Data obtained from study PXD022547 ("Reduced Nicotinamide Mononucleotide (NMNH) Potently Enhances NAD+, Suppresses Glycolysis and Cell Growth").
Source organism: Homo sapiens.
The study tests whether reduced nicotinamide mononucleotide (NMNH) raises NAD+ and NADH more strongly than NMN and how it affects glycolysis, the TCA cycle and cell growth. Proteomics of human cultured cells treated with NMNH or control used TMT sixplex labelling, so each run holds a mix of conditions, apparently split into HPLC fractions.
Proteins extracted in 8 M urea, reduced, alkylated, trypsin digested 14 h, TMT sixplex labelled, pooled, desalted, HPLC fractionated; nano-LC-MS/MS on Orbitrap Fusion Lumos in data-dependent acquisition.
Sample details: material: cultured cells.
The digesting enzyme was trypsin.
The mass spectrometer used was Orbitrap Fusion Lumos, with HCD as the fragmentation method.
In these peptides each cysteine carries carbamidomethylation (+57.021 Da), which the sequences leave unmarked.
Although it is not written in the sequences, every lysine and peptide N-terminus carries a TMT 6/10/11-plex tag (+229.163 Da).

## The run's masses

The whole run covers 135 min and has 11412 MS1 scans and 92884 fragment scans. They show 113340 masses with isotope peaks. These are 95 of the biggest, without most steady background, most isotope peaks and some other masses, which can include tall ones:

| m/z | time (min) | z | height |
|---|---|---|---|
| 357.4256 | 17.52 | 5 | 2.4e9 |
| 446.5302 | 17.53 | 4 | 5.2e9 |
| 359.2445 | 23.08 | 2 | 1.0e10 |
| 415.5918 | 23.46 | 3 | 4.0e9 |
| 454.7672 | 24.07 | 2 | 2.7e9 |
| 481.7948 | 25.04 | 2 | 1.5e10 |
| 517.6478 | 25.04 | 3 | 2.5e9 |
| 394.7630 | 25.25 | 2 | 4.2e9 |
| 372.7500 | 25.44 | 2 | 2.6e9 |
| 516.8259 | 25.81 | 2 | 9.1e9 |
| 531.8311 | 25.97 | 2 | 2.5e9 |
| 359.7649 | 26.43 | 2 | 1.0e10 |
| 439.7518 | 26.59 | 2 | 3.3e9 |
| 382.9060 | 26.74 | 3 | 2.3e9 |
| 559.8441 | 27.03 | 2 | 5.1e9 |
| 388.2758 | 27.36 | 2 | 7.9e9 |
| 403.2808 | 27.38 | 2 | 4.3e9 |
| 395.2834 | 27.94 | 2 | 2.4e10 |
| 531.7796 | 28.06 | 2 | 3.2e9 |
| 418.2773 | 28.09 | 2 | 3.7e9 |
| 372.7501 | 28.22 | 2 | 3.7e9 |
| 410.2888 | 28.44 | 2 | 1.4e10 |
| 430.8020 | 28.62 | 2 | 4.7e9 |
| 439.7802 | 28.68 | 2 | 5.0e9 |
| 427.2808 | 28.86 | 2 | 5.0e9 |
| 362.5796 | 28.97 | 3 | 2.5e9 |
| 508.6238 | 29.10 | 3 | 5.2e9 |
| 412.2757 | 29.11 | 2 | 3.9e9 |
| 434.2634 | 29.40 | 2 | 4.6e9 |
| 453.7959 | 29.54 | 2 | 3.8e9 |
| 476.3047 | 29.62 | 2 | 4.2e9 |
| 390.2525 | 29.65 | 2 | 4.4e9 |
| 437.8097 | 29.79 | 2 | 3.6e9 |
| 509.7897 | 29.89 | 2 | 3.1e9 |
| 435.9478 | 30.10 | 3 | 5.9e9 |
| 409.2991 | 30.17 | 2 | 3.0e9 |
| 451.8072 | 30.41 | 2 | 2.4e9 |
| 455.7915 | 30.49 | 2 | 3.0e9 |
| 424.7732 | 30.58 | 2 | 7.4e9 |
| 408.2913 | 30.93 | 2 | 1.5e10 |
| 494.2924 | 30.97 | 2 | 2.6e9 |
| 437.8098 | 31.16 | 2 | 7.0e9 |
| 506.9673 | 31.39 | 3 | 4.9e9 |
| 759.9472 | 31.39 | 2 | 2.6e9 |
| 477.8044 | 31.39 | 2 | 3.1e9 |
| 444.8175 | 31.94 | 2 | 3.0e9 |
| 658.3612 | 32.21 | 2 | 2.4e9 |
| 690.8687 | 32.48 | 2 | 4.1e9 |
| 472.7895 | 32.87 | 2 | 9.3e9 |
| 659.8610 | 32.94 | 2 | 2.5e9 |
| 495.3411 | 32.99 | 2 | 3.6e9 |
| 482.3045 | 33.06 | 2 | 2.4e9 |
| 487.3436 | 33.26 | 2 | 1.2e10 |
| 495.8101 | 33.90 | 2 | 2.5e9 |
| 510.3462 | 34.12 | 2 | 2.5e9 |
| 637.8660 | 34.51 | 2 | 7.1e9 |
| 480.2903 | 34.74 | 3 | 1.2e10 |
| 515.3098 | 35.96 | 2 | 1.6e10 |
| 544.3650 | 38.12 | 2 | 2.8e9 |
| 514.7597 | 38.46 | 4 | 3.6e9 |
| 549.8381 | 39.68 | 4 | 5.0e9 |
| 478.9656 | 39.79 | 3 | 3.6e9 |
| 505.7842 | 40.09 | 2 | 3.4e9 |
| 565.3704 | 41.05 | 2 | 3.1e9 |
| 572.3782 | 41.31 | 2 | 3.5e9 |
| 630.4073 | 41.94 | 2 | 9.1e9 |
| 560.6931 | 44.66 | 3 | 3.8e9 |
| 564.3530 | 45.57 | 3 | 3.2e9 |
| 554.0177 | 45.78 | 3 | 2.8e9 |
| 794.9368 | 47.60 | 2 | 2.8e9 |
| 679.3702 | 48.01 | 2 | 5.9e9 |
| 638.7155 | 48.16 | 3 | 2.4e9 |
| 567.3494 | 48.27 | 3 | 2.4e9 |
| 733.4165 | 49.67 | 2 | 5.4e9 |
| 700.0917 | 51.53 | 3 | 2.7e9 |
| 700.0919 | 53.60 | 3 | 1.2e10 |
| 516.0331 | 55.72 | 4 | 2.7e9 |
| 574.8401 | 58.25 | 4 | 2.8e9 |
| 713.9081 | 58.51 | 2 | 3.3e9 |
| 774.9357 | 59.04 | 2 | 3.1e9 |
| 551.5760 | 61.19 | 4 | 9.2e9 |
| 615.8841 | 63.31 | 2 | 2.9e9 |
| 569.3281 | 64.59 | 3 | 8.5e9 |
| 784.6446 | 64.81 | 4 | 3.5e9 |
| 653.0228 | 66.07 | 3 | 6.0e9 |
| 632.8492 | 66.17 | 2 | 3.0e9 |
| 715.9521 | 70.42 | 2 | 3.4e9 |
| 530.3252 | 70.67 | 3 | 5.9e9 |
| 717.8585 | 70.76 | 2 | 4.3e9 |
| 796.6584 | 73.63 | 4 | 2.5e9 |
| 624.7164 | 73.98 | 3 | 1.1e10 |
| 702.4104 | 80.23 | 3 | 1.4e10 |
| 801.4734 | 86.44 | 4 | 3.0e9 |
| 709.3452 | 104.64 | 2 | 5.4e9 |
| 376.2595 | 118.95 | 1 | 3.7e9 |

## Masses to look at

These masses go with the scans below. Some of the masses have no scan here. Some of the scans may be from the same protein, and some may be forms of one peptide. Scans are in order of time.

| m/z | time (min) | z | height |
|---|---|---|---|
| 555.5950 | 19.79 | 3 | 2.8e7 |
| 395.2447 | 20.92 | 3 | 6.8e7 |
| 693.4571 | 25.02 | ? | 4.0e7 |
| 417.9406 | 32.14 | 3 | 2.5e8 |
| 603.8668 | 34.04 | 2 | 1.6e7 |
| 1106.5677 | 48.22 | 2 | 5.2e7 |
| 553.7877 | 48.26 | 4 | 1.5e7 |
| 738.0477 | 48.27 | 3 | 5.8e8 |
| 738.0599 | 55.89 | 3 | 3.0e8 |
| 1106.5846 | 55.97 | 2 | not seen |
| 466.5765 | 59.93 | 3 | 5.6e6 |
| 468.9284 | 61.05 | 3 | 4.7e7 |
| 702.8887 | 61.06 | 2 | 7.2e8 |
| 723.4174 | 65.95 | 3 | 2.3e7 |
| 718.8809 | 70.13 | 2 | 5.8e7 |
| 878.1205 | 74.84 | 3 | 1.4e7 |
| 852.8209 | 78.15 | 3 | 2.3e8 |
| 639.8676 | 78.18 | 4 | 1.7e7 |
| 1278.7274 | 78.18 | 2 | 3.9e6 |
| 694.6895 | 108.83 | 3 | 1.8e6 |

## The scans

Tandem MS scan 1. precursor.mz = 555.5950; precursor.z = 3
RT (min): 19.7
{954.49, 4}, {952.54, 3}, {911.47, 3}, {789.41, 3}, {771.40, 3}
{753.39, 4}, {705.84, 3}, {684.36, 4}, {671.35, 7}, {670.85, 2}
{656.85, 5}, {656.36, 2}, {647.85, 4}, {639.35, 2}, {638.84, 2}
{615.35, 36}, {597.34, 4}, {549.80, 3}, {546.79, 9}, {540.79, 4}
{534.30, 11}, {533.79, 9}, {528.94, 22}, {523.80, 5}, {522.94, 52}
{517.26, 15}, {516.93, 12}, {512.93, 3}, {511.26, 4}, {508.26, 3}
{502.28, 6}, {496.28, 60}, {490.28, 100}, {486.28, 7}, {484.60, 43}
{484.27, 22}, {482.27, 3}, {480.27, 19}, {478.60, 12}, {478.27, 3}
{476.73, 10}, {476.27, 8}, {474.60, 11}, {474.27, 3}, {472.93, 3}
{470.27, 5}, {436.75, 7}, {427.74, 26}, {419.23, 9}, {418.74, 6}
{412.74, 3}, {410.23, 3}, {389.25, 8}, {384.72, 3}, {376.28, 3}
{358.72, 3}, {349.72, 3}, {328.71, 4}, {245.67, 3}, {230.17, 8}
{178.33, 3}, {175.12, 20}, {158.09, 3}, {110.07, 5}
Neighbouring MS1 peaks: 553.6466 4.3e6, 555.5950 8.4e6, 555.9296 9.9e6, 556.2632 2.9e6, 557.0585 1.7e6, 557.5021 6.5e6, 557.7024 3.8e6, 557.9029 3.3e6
Likeliest peptide: no reliable match

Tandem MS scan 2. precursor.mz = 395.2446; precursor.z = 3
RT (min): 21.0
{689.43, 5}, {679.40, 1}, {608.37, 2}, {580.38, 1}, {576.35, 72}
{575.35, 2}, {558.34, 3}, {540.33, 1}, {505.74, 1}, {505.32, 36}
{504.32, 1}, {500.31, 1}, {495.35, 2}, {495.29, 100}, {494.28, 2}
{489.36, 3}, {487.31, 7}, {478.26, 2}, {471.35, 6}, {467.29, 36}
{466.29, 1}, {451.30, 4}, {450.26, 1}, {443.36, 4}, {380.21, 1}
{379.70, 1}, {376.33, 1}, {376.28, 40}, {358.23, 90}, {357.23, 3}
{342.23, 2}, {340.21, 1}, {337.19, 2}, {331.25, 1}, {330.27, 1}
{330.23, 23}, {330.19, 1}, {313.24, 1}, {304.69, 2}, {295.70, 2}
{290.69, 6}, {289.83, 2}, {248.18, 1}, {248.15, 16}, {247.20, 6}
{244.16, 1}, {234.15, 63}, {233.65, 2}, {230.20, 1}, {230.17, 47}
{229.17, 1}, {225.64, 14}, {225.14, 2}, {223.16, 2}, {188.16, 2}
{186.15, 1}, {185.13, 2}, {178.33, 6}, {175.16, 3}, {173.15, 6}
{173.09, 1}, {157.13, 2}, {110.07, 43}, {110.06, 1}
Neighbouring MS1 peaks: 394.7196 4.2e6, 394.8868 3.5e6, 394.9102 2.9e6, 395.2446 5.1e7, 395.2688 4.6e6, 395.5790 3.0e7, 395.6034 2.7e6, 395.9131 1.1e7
Likeliest peptide: AHAVAEK
Confidence in the match: 70%
Alternatives: none
Peak assignments:
imm H 110.07
whole tag 230.17
y2-H2O 2+ 244.16
b4 2+ 304.69
b5 2+ 340.21
y1 376.28
y2-H2O 487.31
y2 505.32
y3-H2O 558.34
y3 576.35
a4 580.38
b4 608.37
b5 679.40

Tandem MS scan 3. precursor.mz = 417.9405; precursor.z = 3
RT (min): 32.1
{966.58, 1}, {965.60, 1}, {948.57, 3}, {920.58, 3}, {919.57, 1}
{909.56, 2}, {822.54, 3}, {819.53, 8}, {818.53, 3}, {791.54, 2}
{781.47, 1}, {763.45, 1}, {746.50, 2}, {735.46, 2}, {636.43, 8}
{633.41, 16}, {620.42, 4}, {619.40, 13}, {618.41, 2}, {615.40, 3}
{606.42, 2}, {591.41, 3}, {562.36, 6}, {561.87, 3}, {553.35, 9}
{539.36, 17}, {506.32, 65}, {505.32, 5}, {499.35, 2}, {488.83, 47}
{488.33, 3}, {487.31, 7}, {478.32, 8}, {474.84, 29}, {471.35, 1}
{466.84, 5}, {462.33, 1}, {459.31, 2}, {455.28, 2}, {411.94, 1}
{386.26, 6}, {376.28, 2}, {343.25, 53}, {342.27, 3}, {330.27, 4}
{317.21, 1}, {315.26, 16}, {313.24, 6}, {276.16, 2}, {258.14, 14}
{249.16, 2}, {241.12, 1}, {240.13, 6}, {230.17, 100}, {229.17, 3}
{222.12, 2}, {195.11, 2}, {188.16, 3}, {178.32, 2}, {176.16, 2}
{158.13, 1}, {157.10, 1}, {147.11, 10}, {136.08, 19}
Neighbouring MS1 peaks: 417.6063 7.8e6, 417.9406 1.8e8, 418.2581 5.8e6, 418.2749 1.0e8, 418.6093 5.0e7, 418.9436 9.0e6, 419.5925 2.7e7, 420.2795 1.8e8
Likeliest peptide: IYLGLSK
Confidence in the match: 80%
Alternatives: none
Peak assignments:
imm Y 136.08
whole tag 230.17
internal GLS-H2O 240.13
internal GLS 258.14
a1 315.26
y4 2+ 317.21
b1 343.25
y1 376.28
p-H2O 3+ 411.94
y6 2+ 455.28
a2 478.32
b2 506.32
a3 591.41
y4-H2O 615.40
b3 619.40
y4 633.41
y5 746.50
y6 909.56

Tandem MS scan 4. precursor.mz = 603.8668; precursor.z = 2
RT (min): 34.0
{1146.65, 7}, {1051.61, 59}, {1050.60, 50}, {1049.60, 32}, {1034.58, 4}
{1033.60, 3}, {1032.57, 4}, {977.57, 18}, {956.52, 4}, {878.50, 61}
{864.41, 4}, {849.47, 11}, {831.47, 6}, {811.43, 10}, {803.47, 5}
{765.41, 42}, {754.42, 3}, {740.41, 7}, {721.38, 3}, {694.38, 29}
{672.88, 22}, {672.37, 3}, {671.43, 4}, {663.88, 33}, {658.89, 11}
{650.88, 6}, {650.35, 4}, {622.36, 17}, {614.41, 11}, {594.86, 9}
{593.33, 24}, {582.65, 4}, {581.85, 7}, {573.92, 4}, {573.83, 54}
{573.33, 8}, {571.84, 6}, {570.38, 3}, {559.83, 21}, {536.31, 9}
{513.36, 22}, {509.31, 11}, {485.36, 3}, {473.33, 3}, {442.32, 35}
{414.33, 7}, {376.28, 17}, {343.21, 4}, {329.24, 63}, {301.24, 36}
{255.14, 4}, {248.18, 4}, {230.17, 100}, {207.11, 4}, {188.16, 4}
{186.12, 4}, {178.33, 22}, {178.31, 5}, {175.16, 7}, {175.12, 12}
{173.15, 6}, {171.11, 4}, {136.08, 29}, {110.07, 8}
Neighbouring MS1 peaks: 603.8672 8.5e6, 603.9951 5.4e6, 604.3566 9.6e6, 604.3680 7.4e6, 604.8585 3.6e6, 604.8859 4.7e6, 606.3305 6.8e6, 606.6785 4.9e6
Likeliest peptide: VIATGCK
Confidence in the match: 99%
Alternatives: none
Peak assignments:
whole tag 230.17
a1 301.24
b1 329.24
y1 376.28
a2 414.33
b2 442.32
b3 513.36
y2 536.31
y3 593.33
p-H2O 2+ 594.86
b4 614.41
b5 671.43
y4 694.38
y5 765.41
y6 878.50

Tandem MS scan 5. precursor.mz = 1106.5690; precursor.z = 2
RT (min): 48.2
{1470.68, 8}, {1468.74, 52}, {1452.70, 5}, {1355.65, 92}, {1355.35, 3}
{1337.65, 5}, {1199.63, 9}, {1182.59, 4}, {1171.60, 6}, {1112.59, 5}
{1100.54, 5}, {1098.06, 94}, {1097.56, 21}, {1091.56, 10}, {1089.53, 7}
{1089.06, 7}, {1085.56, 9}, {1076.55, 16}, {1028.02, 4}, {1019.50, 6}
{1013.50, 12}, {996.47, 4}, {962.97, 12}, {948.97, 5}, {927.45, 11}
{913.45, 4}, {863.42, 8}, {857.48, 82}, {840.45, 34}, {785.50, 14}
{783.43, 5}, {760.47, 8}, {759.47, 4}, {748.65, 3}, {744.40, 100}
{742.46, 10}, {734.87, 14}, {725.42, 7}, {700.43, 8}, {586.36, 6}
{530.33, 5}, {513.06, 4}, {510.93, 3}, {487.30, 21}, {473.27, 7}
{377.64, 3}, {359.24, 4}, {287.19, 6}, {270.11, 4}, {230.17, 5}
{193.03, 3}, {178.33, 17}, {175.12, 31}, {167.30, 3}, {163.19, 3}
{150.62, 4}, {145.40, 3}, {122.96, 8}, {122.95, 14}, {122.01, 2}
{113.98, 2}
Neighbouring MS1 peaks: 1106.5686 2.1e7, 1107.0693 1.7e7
Likeliest peptide: GWLRDPSASPGDAGEQAIR
Confidence in the match: 99%
Alternatives: none
Peak assignments:
y1 175.12
whole tag 230.17
internal PGD 270.11
b1 287.19
y3 359.24
b2 473.27
y4 487.30
b3 586.36
b4-NH3 725.42
b12 2+ 734.87
b4 742.46
y7 744.40
b5-NH3 840.45
b5 857.48
b15 2+ 863.42
b16 2+ 927.45
b17 2+ 962.97
y10-NH3 996.47
y10 1013.50
b18 2+ 1019.50
p-H2O 2+ 1097.56
p-NH3 2+ 1098.06
y11 1100.54
b8 1112.59
b9 1199.63
y14-H2O 1337.65
y14 1355.65
b12 1468.74
y15 1470.68

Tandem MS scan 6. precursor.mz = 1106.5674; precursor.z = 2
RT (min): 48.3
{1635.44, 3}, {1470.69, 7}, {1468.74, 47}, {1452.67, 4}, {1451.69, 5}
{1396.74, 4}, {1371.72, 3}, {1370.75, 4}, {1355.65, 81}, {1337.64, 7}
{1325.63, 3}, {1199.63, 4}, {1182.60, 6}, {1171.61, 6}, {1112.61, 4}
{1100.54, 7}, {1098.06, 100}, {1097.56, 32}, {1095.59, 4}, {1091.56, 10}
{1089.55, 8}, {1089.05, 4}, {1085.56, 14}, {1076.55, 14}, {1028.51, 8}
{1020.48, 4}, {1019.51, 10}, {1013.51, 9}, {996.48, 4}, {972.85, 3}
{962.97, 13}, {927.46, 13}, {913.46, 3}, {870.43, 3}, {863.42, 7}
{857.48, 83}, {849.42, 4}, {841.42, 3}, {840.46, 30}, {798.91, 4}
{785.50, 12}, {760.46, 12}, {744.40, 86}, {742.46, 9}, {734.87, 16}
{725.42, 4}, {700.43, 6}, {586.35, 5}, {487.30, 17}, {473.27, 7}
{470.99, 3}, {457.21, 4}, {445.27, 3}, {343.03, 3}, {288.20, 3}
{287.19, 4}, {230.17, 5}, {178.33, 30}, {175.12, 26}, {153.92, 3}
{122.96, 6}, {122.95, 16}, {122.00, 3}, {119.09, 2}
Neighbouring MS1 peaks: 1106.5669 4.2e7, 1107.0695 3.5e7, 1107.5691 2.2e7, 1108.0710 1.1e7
Same precursor as scan 5 and at about the same time. Shared peaks include that scan's b18 2+, y1, y4, y7, y10, y11, y14 and y15.
Likeliest peptide: GWLRDPSASPGDAGEQAIR
Confidence in the match: 99%
Alternatives: none
Peak assignments:
y1 175.12
whole tag 230.17
b1 287.19
y2 288.20
a2 445.27
b2 473.27
y4 487.30
b3 586.35
b4-NH3 725.42
b12 2+ 734.87
b4 742.46
y7 744.40
b14 2+ 798.91
b5-NH3 840.46
y8-H2O 841.42
b5 857.48
b15 2+ 863.42
y17 2+ 870.43
b16 2+ 927.46
b17 2+ 962.97
y10-NH3 996.48
y10 1013.51
b18 2+ 1019.51
b8-NH3 1095.59
p-H2O 2+ 1097.56
p-NH3 2+ 1098.06
y11 1100.54
b8 1112.61
b9-NH3 1182.60
b9 1199.63
y14-H2O 1337.64
y14 1355.65
b12-NH3 1451.69
y15-H2O 1452.67
b12 1468.74
y15 1470.69

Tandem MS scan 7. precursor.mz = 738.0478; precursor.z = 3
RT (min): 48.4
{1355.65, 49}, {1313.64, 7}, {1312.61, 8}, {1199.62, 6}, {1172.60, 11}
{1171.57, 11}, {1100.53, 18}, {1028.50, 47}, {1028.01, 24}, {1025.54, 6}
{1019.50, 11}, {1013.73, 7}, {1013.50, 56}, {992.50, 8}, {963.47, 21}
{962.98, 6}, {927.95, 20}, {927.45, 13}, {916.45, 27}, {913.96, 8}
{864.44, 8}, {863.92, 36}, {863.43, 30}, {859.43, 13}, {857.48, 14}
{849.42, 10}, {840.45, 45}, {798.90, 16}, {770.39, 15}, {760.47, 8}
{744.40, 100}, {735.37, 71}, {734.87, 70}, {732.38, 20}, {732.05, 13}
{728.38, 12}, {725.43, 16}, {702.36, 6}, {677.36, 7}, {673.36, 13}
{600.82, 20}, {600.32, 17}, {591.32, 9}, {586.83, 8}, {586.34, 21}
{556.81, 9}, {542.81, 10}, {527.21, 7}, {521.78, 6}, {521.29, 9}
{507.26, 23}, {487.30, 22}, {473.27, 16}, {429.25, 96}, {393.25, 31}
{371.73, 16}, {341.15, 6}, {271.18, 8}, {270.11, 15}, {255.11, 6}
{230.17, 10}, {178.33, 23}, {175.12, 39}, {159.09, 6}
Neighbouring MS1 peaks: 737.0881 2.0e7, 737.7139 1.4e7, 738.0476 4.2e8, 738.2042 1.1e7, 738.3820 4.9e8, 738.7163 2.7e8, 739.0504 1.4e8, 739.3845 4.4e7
The same neutral mass as scan 6, in a different charge state and at about the same time. Recurring here: that scan's b17 2+, b18 2+, y1, y4, y7, y10, y11 and y14.
Likeliest peptide: GWLRDPSASPGDAGEQAIR
Confidence in the match: 99%
Alternatives: none
Peak assignments:
imm W 159.09
y1 175.12
whole tag 230.17
internal PGD 270.11
y2-NH3 271.18
internal PGDA 341.15
b4 2+ 371.73
b5 2+ 429.25
b2 473.27
y4 487.30
y10 2+ 507.26
b7 2+ 521.29
internal PGDAGE 527.21
b8 2+ 556.81
b9-H2O 2+ 591.32
b9 2+ 600.32
b9 2+ M+1 600.82
y6 673.36
b11 2+ 677.36
b4-NH3 725.43
p-H2O 3+ 732.05
p-NH3 3+ 732.38
b12 2+ 734.87
b12 2+ M+1 735.37
y7 744.40
b13 2+ 770.39
b14 2+ 798.90
b5-NH3 840.45
b5 857.48
y8 859.43
b15 2+ 863.43
b15 2+ M+1 863.92
y9 916.45
b16 2+ 927.45
b16 2+ M+1 927.95
b17 2+ 962.98
y18 2+ 963.47
y10 1013.50
b18 2+ 1019.50
y11 1100.53
y12 1171.57
b9 1199.62
y14 1355.65

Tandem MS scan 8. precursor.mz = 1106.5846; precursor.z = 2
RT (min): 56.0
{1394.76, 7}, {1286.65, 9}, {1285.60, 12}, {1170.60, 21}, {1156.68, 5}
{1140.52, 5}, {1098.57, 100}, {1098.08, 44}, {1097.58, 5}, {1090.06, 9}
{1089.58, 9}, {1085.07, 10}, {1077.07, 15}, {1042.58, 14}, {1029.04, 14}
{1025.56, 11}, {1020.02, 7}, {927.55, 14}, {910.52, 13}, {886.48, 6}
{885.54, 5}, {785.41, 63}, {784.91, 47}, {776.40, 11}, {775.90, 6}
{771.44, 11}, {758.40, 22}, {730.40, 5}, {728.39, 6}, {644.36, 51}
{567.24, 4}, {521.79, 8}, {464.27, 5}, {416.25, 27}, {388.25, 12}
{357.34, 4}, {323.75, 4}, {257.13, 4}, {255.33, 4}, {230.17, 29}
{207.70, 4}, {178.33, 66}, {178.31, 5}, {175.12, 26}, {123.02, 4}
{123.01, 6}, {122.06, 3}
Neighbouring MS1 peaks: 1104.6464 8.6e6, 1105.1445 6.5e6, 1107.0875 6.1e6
Likeliest peptide: WIDNPTVDDRGVGQAAIR
Confidence in the match: 90%
Alternatives: none
Peak assignments:
y1 175.12
whole tag 230.17
internal GQA 257.13
a1 388.25
b1 416.25
y9 2+ 464.27
y10 2+ 521.79
b3 644.36
a4 730.40
b4 758.40
y8 771.44
y15-H2O 2+ 775.90
y15-NH3 2+ 776.40
y15 2+ 784.91
y15 2+ M+1 785.41
y9-NH3 910.52
y9 927.55
y10-NH3 1025.56
y10 1042.58
p-H2O 2+ 1097.58
p-NH3 2+ 1098.08
p-NH3 2+ M+1 1098.57
b8 1170.60
b9 1285.60

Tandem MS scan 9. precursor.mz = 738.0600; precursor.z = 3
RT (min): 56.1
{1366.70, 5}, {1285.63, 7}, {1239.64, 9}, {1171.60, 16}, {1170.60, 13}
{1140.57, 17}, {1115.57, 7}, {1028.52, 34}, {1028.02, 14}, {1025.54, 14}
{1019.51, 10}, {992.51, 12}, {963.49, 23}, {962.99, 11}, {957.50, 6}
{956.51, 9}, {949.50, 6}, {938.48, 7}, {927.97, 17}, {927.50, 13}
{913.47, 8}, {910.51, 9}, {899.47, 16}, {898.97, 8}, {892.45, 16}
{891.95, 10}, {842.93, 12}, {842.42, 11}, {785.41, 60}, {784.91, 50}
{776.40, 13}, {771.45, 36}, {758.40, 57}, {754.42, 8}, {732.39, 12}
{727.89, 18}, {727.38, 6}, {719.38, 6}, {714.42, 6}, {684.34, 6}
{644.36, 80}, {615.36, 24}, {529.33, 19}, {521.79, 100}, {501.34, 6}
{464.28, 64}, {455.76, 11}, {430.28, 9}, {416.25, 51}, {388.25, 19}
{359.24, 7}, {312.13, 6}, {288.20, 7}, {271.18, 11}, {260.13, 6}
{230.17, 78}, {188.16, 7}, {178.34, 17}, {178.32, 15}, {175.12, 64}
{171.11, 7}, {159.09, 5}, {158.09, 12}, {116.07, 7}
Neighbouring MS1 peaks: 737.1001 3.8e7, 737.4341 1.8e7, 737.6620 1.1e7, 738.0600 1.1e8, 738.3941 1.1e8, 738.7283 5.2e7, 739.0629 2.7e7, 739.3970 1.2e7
Same neutral mass as scan 8, at another charge and at about the same time. Shared peaks include that scan's b4, b8, b9, y1, y8, y9 2+, y10 2+ and y15 2+.
Likeliest peptide: WIDNPTVDDRGVGQAAIR
Confidence in the match: 99%
Alternatives: none
Peak assignments:
y1-NH3 158.09
imm W 159.09
y1 175.12
whole tag 230.17
y2-NH3 271.18
y2 288.20
y3 359.24
a1 388.25
b1 416.25
y4 430.28
y9-NH3 2+ 455.76
y9 2+ 464.28
a2 501.34
y10 2+ 521.79
b2 529.33
y6 615.36
b3 644.36
y14-NH3 2+ 719.38
y14 2+ 727.89
p-NH3 3+ 732.39
y8-NH3 754.42
b4 758.40
y8 771.45
y15-NH3 2+ 776.40
y15 2+ 784.91
y15 2+ M+1 785.41
y16 2+ 842.42
y16 2+ M+1 842.93
b14 2+ 891.95
b14 2+ M+1 892.45
y17 2+ 898.97
y17 2+ M+1 899.47
b6 956.51
b16 2+ 962.99
b16 2+ M+1 963.49
y10-NH3 1025.54
y11-NH3 1140.57
b8 1170.60
b8 M+1 1171.60
y12-NH3 1239.64
b9 1285.63

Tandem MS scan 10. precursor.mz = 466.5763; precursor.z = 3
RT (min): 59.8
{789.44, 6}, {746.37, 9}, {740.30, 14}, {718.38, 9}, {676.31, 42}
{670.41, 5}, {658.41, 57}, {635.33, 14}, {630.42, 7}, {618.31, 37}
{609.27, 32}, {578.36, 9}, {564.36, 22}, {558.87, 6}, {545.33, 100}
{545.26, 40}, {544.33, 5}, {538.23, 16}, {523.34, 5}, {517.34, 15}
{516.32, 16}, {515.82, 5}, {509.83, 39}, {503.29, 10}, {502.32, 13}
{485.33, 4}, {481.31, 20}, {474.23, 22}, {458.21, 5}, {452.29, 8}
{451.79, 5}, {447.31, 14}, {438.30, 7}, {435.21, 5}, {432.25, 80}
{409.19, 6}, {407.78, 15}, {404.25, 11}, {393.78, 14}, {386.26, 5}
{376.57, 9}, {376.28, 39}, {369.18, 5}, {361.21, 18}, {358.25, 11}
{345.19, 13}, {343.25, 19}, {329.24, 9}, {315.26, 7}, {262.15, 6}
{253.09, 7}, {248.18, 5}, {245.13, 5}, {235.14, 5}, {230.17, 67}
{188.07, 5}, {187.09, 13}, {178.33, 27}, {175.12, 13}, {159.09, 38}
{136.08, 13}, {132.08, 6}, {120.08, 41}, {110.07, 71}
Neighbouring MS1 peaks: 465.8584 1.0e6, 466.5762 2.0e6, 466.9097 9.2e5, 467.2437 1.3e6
Likeliest peptide: MALLMAEM[Oxidation]SR
Confidence in the match: 99%
Alternatives: none
Peak assignments:
y1 175.12
whole tag 230.17
y2-NH3 245.13
y2 262.15
y3-CH4SO 345.19
b1 361.21
a2 404.25
y3 409.19
b2 432.25
y4-CH4SO 474.23
a3 517.34
y4 538.23
b3 545.33
y5 609.27
a4 630.42
b4 658.41
y6-CH4SO 676.31
y6 740.30

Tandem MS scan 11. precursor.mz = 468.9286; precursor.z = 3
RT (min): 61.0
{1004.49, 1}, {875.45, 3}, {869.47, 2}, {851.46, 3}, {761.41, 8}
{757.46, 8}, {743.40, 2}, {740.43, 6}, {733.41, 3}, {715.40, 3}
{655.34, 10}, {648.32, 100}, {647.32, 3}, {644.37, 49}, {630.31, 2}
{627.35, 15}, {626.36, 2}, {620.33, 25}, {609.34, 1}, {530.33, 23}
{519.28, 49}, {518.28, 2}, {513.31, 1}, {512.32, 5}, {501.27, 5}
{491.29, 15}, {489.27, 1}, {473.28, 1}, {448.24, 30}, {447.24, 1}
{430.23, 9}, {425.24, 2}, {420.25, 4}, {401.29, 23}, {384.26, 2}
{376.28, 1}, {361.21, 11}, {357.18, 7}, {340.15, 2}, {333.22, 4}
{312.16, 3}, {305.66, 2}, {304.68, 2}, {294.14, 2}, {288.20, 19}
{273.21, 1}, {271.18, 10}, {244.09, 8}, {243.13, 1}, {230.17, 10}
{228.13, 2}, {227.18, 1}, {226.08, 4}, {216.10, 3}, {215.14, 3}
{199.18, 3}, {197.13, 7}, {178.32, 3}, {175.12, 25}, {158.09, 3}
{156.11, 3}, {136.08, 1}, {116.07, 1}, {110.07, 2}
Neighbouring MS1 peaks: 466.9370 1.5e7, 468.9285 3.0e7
Likeliest peptide: MSAEINEIIR
Confidence in the match: 99%
Alternatives: none
Peak assignments:
y1-NH3 158.09
y1 175.12
internal II-CO 199.18
internal EI-CO 215.14
internal NE-CO 216.10
internal NE-H2O 226.08
internal II 227.18
internal IN 228.13
whole tag 230.17
internal EI 243.13
internal NE 244.09
y2-NH3 271.18
y2 288.20
a1 333.22
internal EIN 357.18
b1 361.21
y3-NH3 384.26
y3 401.29
a2 420.25
b2-H2O 430.23
b2 448.24
a3 491.29
b3-H2O 501.27
y4-H2O 512.32
b3 519.28
y4 530.33
a4 620.33
y5-H2O 626.36
y5-NH3 627.35
b4-H2O 630.31
y5 644.37
b4 648.32
a5 733.41
y6-NH3 740.43
b5-H2O 743.40
y6 757.46
b5 761.41
y7-NH3 869.47
b6 875.45
b7 1004.49

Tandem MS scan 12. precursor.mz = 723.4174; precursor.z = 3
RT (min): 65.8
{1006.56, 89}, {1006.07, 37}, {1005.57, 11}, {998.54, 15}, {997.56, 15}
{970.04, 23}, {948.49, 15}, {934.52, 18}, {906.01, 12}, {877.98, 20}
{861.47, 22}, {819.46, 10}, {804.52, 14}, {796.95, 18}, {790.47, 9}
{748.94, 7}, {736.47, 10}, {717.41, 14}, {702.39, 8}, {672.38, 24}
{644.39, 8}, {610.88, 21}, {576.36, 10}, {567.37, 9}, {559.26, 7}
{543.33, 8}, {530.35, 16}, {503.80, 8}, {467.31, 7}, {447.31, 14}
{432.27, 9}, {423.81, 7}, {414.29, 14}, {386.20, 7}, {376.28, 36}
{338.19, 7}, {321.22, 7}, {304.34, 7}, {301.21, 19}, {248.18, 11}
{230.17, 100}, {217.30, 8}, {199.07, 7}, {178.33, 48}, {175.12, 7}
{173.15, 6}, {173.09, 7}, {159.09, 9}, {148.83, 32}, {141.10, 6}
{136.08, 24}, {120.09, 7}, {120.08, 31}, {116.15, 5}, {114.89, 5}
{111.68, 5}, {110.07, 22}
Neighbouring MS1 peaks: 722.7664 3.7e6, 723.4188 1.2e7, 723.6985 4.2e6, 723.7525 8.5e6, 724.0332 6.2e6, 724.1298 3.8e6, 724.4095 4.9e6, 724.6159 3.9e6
Likeliest peptide: AIEEFESSLKEAK
Confidence in the match: 99%
Alternatives: none
Peak assignments:
imm F 120.08
whole tag 230.17
b1 301.21
y1 376.28
b2 414.29
y2 447.31
y4 2+ 467.31
b3 543.33
y6 2+ 567.37
y3 576.36
y7 2+ 610.88
b4 672.38
p-H2O 3+ 717.41
y9 2+ 748.94
b10 2+ 796.95
b5 819.46
b11 2+ 861.47
y11 2+ 877.98
y12 2+ 934.52
b6 948.49

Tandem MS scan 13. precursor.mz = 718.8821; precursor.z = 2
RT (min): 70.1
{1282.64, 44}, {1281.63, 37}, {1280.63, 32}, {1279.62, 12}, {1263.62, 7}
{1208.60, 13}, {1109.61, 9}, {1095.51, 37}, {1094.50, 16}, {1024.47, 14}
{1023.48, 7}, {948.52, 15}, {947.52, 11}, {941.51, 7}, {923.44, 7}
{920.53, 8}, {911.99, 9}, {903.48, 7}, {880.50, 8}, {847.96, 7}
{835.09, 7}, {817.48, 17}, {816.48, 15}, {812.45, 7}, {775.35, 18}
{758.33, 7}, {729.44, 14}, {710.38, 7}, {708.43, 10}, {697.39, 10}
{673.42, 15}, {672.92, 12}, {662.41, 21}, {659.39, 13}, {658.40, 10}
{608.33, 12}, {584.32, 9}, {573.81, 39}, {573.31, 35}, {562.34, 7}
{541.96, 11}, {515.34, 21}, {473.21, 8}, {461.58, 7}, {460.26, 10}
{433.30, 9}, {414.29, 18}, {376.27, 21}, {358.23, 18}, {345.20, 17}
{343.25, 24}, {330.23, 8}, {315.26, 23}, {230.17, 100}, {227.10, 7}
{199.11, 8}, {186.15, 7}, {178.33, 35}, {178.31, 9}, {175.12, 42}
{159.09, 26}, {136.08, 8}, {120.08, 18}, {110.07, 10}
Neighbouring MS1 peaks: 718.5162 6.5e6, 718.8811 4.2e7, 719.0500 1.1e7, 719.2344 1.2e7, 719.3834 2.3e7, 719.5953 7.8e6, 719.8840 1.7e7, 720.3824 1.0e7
Likeliest peptide: IATFPGMWER
Confidence in the match: 99%
Alternatives: none
Peak assignments:
imm F 120.08
imm W 159.09
y1 175.12
whole tag 230.17
a1 315.26
b1 343.25
b2 414.29
y3-NH3 473.21
b3 515.34
b4 662.41
y6-NH3 758.33
y6 775.35
b6 816.48
b7 947.52
y9 1094.50

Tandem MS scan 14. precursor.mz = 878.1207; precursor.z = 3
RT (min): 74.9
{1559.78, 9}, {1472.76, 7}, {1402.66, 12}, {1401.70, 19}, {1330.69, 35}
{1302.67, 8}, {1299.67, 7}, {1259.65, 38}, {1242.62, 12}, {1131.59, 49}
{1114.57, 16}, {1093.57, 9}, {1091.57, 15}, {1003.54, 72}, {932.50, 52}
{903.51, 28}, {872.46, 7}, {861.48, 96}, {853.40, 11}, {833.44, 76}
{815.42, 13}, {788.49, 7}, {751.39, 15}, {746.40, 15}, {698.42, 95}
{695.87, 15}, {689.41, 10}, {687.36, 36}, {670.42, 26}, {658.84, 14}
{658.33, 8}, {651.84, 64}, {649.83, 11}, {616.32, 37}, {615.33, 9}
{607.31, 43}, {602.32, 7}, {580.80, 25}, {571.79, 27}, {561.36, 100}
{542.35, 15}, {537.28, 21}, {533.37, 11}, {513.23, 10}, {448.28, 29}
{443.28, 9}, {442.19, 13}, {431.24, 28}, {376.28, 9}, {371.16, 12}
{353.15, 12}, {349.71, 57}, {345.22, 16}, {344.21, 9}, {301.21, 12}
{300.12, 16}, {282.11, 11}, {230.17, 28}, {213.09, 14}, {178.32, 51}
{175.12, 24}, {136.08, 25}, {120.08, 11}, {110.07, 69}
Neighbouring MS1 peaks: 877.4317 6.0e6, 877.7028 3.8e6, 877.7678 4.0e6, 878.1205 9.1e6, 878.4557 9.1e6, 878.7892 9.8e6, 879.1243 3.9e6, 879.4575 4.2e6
Likeliest peptide: AFLHYPDSAAAQQAVSCLQGLR
Confidence in the match: 99%
Alternatives: none
Peak assignments:
imm H 110.07
imm F 120.08
imm Y 136.08
y1 175.12
internal PD 213.09
whole tag 230.17
internal PDS-H2O 282.11
internal PDS 300.12
b1 301.21
y3 345.22
b4 2+ 349.71
internal PDSA 371.16
b5 2+ 431.24
internal PDSAA 442.19
b2 448.28
a3 533.37
b7 2+ 537.28
b3 561.36
b8-H2O 2+ 571.79
b8 2+ 580.80
b9-H2O 2+ 607.31
b9 2+ 616.32
b10 2+ 651.84
a4 670.42
b11 2+ 687.36
b4 698.42
y6 746.40
b12 2+ 751.39
b13 2+ 815.42
y7 833.44
b5 861.48
y8 932.50
y9 1003.54
y10-NH3 1114.57
y10 1131.59
y11-NH3 1242.62
y11 1259.65
b10 1302.67
y12 1330.69
y14 1472.76
y15 1559.78
Looks chimeric with: NVVFVDMGHSAYQVSVCAFNR (3+), giving b2 443.28, b3 542.35, b4 689.41, b5 788.49, y7 853.40, b6 903.51, b8 1091.57

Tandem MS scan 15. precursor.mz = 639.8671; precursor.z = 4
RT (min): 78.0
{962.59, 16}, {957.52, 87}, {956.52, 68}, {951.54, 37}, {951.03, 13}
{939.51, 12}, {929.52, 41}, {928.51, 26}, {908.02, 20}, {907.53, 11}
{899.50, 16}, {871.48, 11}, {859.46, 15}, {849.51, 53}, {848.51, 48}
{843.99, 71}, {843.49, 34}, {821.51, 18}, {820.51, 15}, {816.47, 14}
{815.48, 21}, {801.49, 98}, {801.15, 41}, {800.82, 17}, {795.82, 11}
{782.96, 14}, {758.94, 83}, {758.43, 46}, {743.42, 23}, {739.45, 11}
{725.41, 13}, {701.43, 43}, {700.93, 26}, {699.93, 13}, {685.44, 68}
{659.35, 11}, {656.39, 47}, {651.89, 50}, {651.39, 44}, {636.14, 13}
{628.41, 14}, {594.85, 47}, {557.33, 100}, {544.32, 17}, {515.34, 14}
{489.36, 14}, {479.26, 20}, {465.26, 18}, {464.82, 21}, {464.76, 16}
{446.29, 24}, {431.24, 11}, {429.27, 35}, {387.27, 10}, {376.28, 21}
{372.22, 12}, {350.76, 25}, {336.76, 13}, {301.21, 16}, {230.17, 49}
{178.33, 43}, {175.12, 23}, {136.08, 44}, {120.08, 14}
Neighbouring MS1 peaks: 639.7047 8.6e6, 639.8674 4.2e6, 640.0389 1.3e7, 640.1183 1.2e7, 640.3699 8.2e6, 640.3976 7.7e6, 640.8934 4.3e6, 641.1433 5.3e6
Likeliest peptide: AQQVSQGLDVLTAKVENAAR
Confidence in the match: 99%
Alternatives: none
Peak assignments:
y1 175.12
whole tag 230.17
b1 301.21
b2 429.27
y4 431.24
y8 2+ 544.32
b3 557.33
y9 2+ 594.85
y10 2+ 651.39
y10 2+ M+1 651.89
b4 656.39
y6 659.35
y11 2+ 700.93
y11 2+ M+1 701.43
b5-H2O 725.41
b5 743.42
y12 2+ 758.43
y12 2+ M+1 758.94
y14 2+ 843.49
b6 871.48
y15 2+ 907.53
y15 2+ M+1 908.02
b7 928.51
y16 2+ 951.03
Looks chimeric with: IATLGYLPTQQDVLR (3+), giving y3 387.27, b3 515.34, b5 685.44, b6 848.51, y7 859.46, y8 956.52

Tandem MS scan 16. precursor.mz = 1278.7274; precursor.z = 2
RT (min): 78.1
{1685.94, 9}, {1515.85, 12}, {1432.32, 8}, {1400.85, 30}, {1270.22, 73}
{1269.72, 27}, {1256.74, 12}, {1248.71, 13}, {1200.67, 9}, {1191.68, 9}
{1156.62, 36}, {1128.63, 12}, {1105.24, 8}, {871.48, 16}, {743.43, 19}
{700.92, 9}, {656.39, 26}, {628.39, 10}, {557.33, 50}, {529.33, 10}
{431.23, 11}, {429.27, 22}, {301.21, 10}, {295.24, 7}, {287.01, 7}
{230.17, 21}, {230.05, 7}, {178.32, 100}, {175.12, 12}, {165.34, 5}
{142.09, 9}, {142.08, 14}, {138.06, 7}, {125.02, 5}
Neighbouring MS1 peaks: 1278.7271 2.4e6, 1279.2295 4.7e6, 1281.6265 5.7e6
Same neutral mass as scan 15, at another charge and at about the same time. Recurring here: that scan's b2, b3, b4, b5, b6, y1, y4 and y11 2+.
Likeliest peptide: AQQVSQGLDVLTAKVENAAR
Confidence in the match: 99%
Alternatives: none
Peak assignments:
y1 175.12
whole tag 230.17
b1 301.21
b2 429.27
y4 431.23
a3 529.33
b3 557.33
b4 656.39
y11 2+ 700.92
b5 743.43
b6 871.48
y19 2+ 1128.63
b9 1156.62
b19 2+ 1191.68
p-H2O 2+ 1269.72
p-NH3 2+ 1270.22
y11 1400.85
y12 1515.85

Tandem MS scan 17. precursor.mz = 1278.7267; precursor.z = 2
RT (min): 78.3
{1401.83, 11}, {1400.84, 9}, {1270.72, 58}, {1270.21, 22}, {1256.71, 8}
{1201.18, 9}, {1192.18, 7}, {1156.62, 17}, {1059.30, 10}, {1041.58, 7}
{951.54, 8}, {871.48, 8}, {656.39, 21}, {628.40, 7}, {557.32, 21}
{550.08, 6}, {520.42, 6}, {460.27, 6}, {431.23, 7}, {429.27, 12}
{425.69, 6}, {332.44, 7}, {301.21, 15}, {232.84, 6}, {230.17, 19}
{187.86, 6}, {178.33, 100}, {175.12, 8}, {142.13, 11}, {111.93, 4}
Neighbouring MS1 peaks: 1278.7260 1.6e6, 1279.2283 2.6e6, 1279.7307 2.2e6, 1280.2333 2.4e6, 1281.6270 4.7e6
The same neutral mass as scan 15, in a different charge state and at about the same time. Shared peaks include scan 15's b1, b2, b3, b4, b6, y1 and y4.
Likeliest peptide: AQQVSQGLDVLTAKVENAAR
Confidence in the match: 90%
Alternatives: none
Peak assignments:
y1 175.12
whole tag 230.17
b1 301.21
b2 429.27
y4 431.23
b3 557.32
a4 628.40
b4 656.39
b6 871.48
b8 1041.58
b9 1156.62
p-NH3 2+ 1270.21
p-NH3 2+ M+1 1270.72
y11 1400.84

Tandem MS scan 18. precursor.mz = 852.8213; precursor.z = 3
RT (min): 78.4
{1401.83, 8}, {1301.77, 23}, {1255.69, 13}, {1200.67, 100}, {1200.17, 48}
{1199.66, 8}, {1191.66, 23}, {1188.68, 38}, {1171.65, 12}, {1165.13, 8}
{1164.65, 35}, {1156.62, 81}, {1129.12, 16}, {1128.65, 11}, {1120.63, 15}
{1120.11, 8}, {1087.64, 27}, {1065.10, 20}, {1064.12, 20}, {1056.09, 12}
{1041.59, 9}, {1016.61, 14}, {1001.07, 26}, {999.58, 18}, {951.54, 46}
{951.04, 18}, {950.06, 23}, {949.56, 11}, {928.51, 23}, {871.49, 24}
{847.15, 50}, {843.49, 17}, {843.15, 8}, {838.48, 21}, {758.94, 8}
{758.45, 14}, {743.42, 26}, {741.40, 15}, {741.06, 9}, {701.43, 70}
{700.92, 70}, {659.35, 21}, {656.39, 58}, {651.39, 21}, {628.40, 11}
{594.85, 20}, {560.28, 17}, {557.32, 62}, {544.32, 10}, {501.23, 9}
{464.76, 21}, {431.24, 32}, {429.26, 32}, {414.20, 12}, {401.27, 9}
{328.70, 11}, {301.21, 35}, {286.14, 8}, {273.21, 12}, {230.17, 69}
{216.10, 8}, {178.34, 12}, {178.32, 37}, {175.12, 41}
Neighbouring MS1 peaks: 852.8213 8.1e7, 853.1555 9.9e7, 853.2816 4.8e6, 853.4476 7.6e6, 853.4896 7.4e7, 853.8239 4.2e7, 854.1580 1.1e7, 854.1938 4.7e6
Same neutral mass as scan 16, in a different charge state and at about the same time. Shared peaks include scan 16's b4, b5, b6, b9, b19 2+, y1, y4 and y11 2+.
Likeliest peptide: AQQVSQGLDVLTAKVENAAR
Confidence in the match: 99%
Alternatives: none
Peak assignments:
y1 175.12
internal SQ 216.10
whole tag 230.17
a1 273.21
internal GLD 286.14
b1 301.21
a2 401.27
y4-NH3 414.20
b2 429.26
y4 431.24
y8 2+ 544.32
b3 557.32
y5 560.28
y9 2+ 594.85
a4 628.40
y10 2+ 651.39
b4 656.39
y6 659.35
y11 2+ 700.92
y11 2+ M+1 701.43
b5 743.42
y12 2+ 758.45
y14 2+ 843.49
p-NH3 3+ 847.15
b6 871.49
b7 928.51
b14 2+ 949.56
b14 2+ M+1 950.06
y16 2+ 951.04
y7-NH3 999.58
y7 1016.61
b8 1041.59
y18-NH3 2+ 1056.09
y8 1087.64
y19-NH3 2+ 1120.11
b17 2+ 1120.63
b9 1156.62
y9-NH3 1171.65
y9 1188.68
b19 2+ 1191.66
b10 1255.69
y10 1301.77

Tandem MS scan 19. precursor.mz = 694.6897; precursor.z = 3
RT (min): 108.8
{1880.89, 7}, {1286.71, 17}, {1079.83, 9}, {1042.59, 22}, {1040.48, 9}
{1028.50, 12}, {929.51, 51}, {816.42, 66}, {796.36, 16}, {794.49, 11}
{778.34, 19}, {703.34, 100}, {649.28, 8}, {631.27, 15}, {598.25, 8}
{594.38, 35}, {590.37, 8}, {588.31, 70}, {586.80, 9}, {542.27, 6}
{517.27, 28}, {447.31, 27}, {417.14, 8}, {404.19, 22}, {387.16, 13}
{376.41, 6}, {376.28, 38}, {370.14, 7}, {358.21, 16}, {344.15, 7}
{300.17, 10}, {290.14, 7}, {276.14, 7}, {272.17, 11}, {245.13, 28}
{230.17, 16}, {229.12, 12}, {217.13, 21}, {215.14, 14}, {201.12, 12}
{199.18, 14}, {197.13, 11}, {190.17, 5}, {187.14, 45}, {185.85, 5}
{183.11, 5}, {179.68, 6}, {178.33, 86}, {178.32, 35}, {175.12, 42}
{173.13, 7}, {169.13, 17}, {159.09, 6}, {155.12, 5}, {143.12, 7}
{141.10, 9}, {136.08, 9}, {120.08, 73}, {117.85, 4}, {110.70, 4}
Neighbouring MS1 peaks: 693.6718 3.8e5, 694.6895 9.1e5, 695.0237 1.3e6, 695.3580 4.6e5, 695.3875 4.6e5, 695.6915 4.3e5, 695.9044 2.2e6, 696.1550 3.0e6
Likeliest peptide: none found

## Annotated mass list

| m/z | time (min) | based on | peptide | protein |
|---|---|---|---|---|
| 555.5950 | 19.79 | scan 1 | unknown | - |
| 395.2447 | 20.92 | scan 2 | AHAVAEK (uncertain) | DST, if the peptide is right |
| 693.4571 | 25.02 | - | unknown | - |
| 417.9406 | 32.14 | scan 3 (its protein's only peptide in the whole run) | IYLGLSK (uncertain) | SMARCA1, if the peptide is right (rests on one peptide) |
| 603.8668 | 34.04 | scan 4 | VIATGCK | MTHFSD |
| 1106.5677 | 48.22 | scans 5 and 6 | GWLRDPSASPGDAGEQAIR | VCL |
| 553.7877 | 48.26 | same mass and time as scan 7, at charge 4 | GWLRDPSASPGDAGEQAIR | VCL |
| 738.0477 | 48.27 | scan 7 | GWLRDPSASPGDAGEQAIR | VCL |
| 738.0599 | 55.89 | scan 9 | WIDNPTVDDRGVGQAAIR | VCL |
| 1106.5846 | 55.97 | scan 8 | WIDNPTVDDRGVGQAAIR | VCL |
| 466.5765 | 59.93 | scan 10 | MALLMAEM[Oxidation]SR | VCL |
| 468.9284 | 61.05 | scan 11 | MSAEINEIIR | VCL |
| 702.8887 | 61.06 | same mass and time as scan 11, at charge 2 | MSAEINEIIR | VCL |
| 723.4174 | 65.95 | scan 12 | AIEEFESSLKEAK | DST (or a close relative) |
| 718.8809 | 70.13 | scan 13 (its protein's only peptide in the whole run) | IATFPGMWER | KYAT3 (rests on one peptide) |
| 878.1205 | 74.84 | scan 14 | AFLHYPDSAAAQQAVSCLQGLR | MTHFSD |
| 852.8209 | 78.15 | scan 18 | AQQVSQGLDVLTAKVENAAR | VCL |
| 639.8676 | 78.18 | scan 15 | AQQVSQGLDVLTAKVENAAR | VCL |
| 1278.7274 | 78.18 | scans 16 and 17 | AQQVSQGLDVLTAKVENAAR | VCL |
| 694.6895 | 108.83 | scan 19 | unknown | - |

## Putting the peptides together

- Scans 4 and 14: 2 peptides of Methenyltetrahydrofolate synthase domain-containing protein (MTHFSD, Q2M296). These scans cover residues 210-216 and 345-366 of its 383 residues.
- Scans 5, 6, 7, 8, 9, 10, 11, 15, 16, 17 and 18: 5 peptides of Vinculin (VCL, P18206). These scans cover residues 237-246, 282-300, 353-372, 503-520 and 994-1003 of its 1134 residues.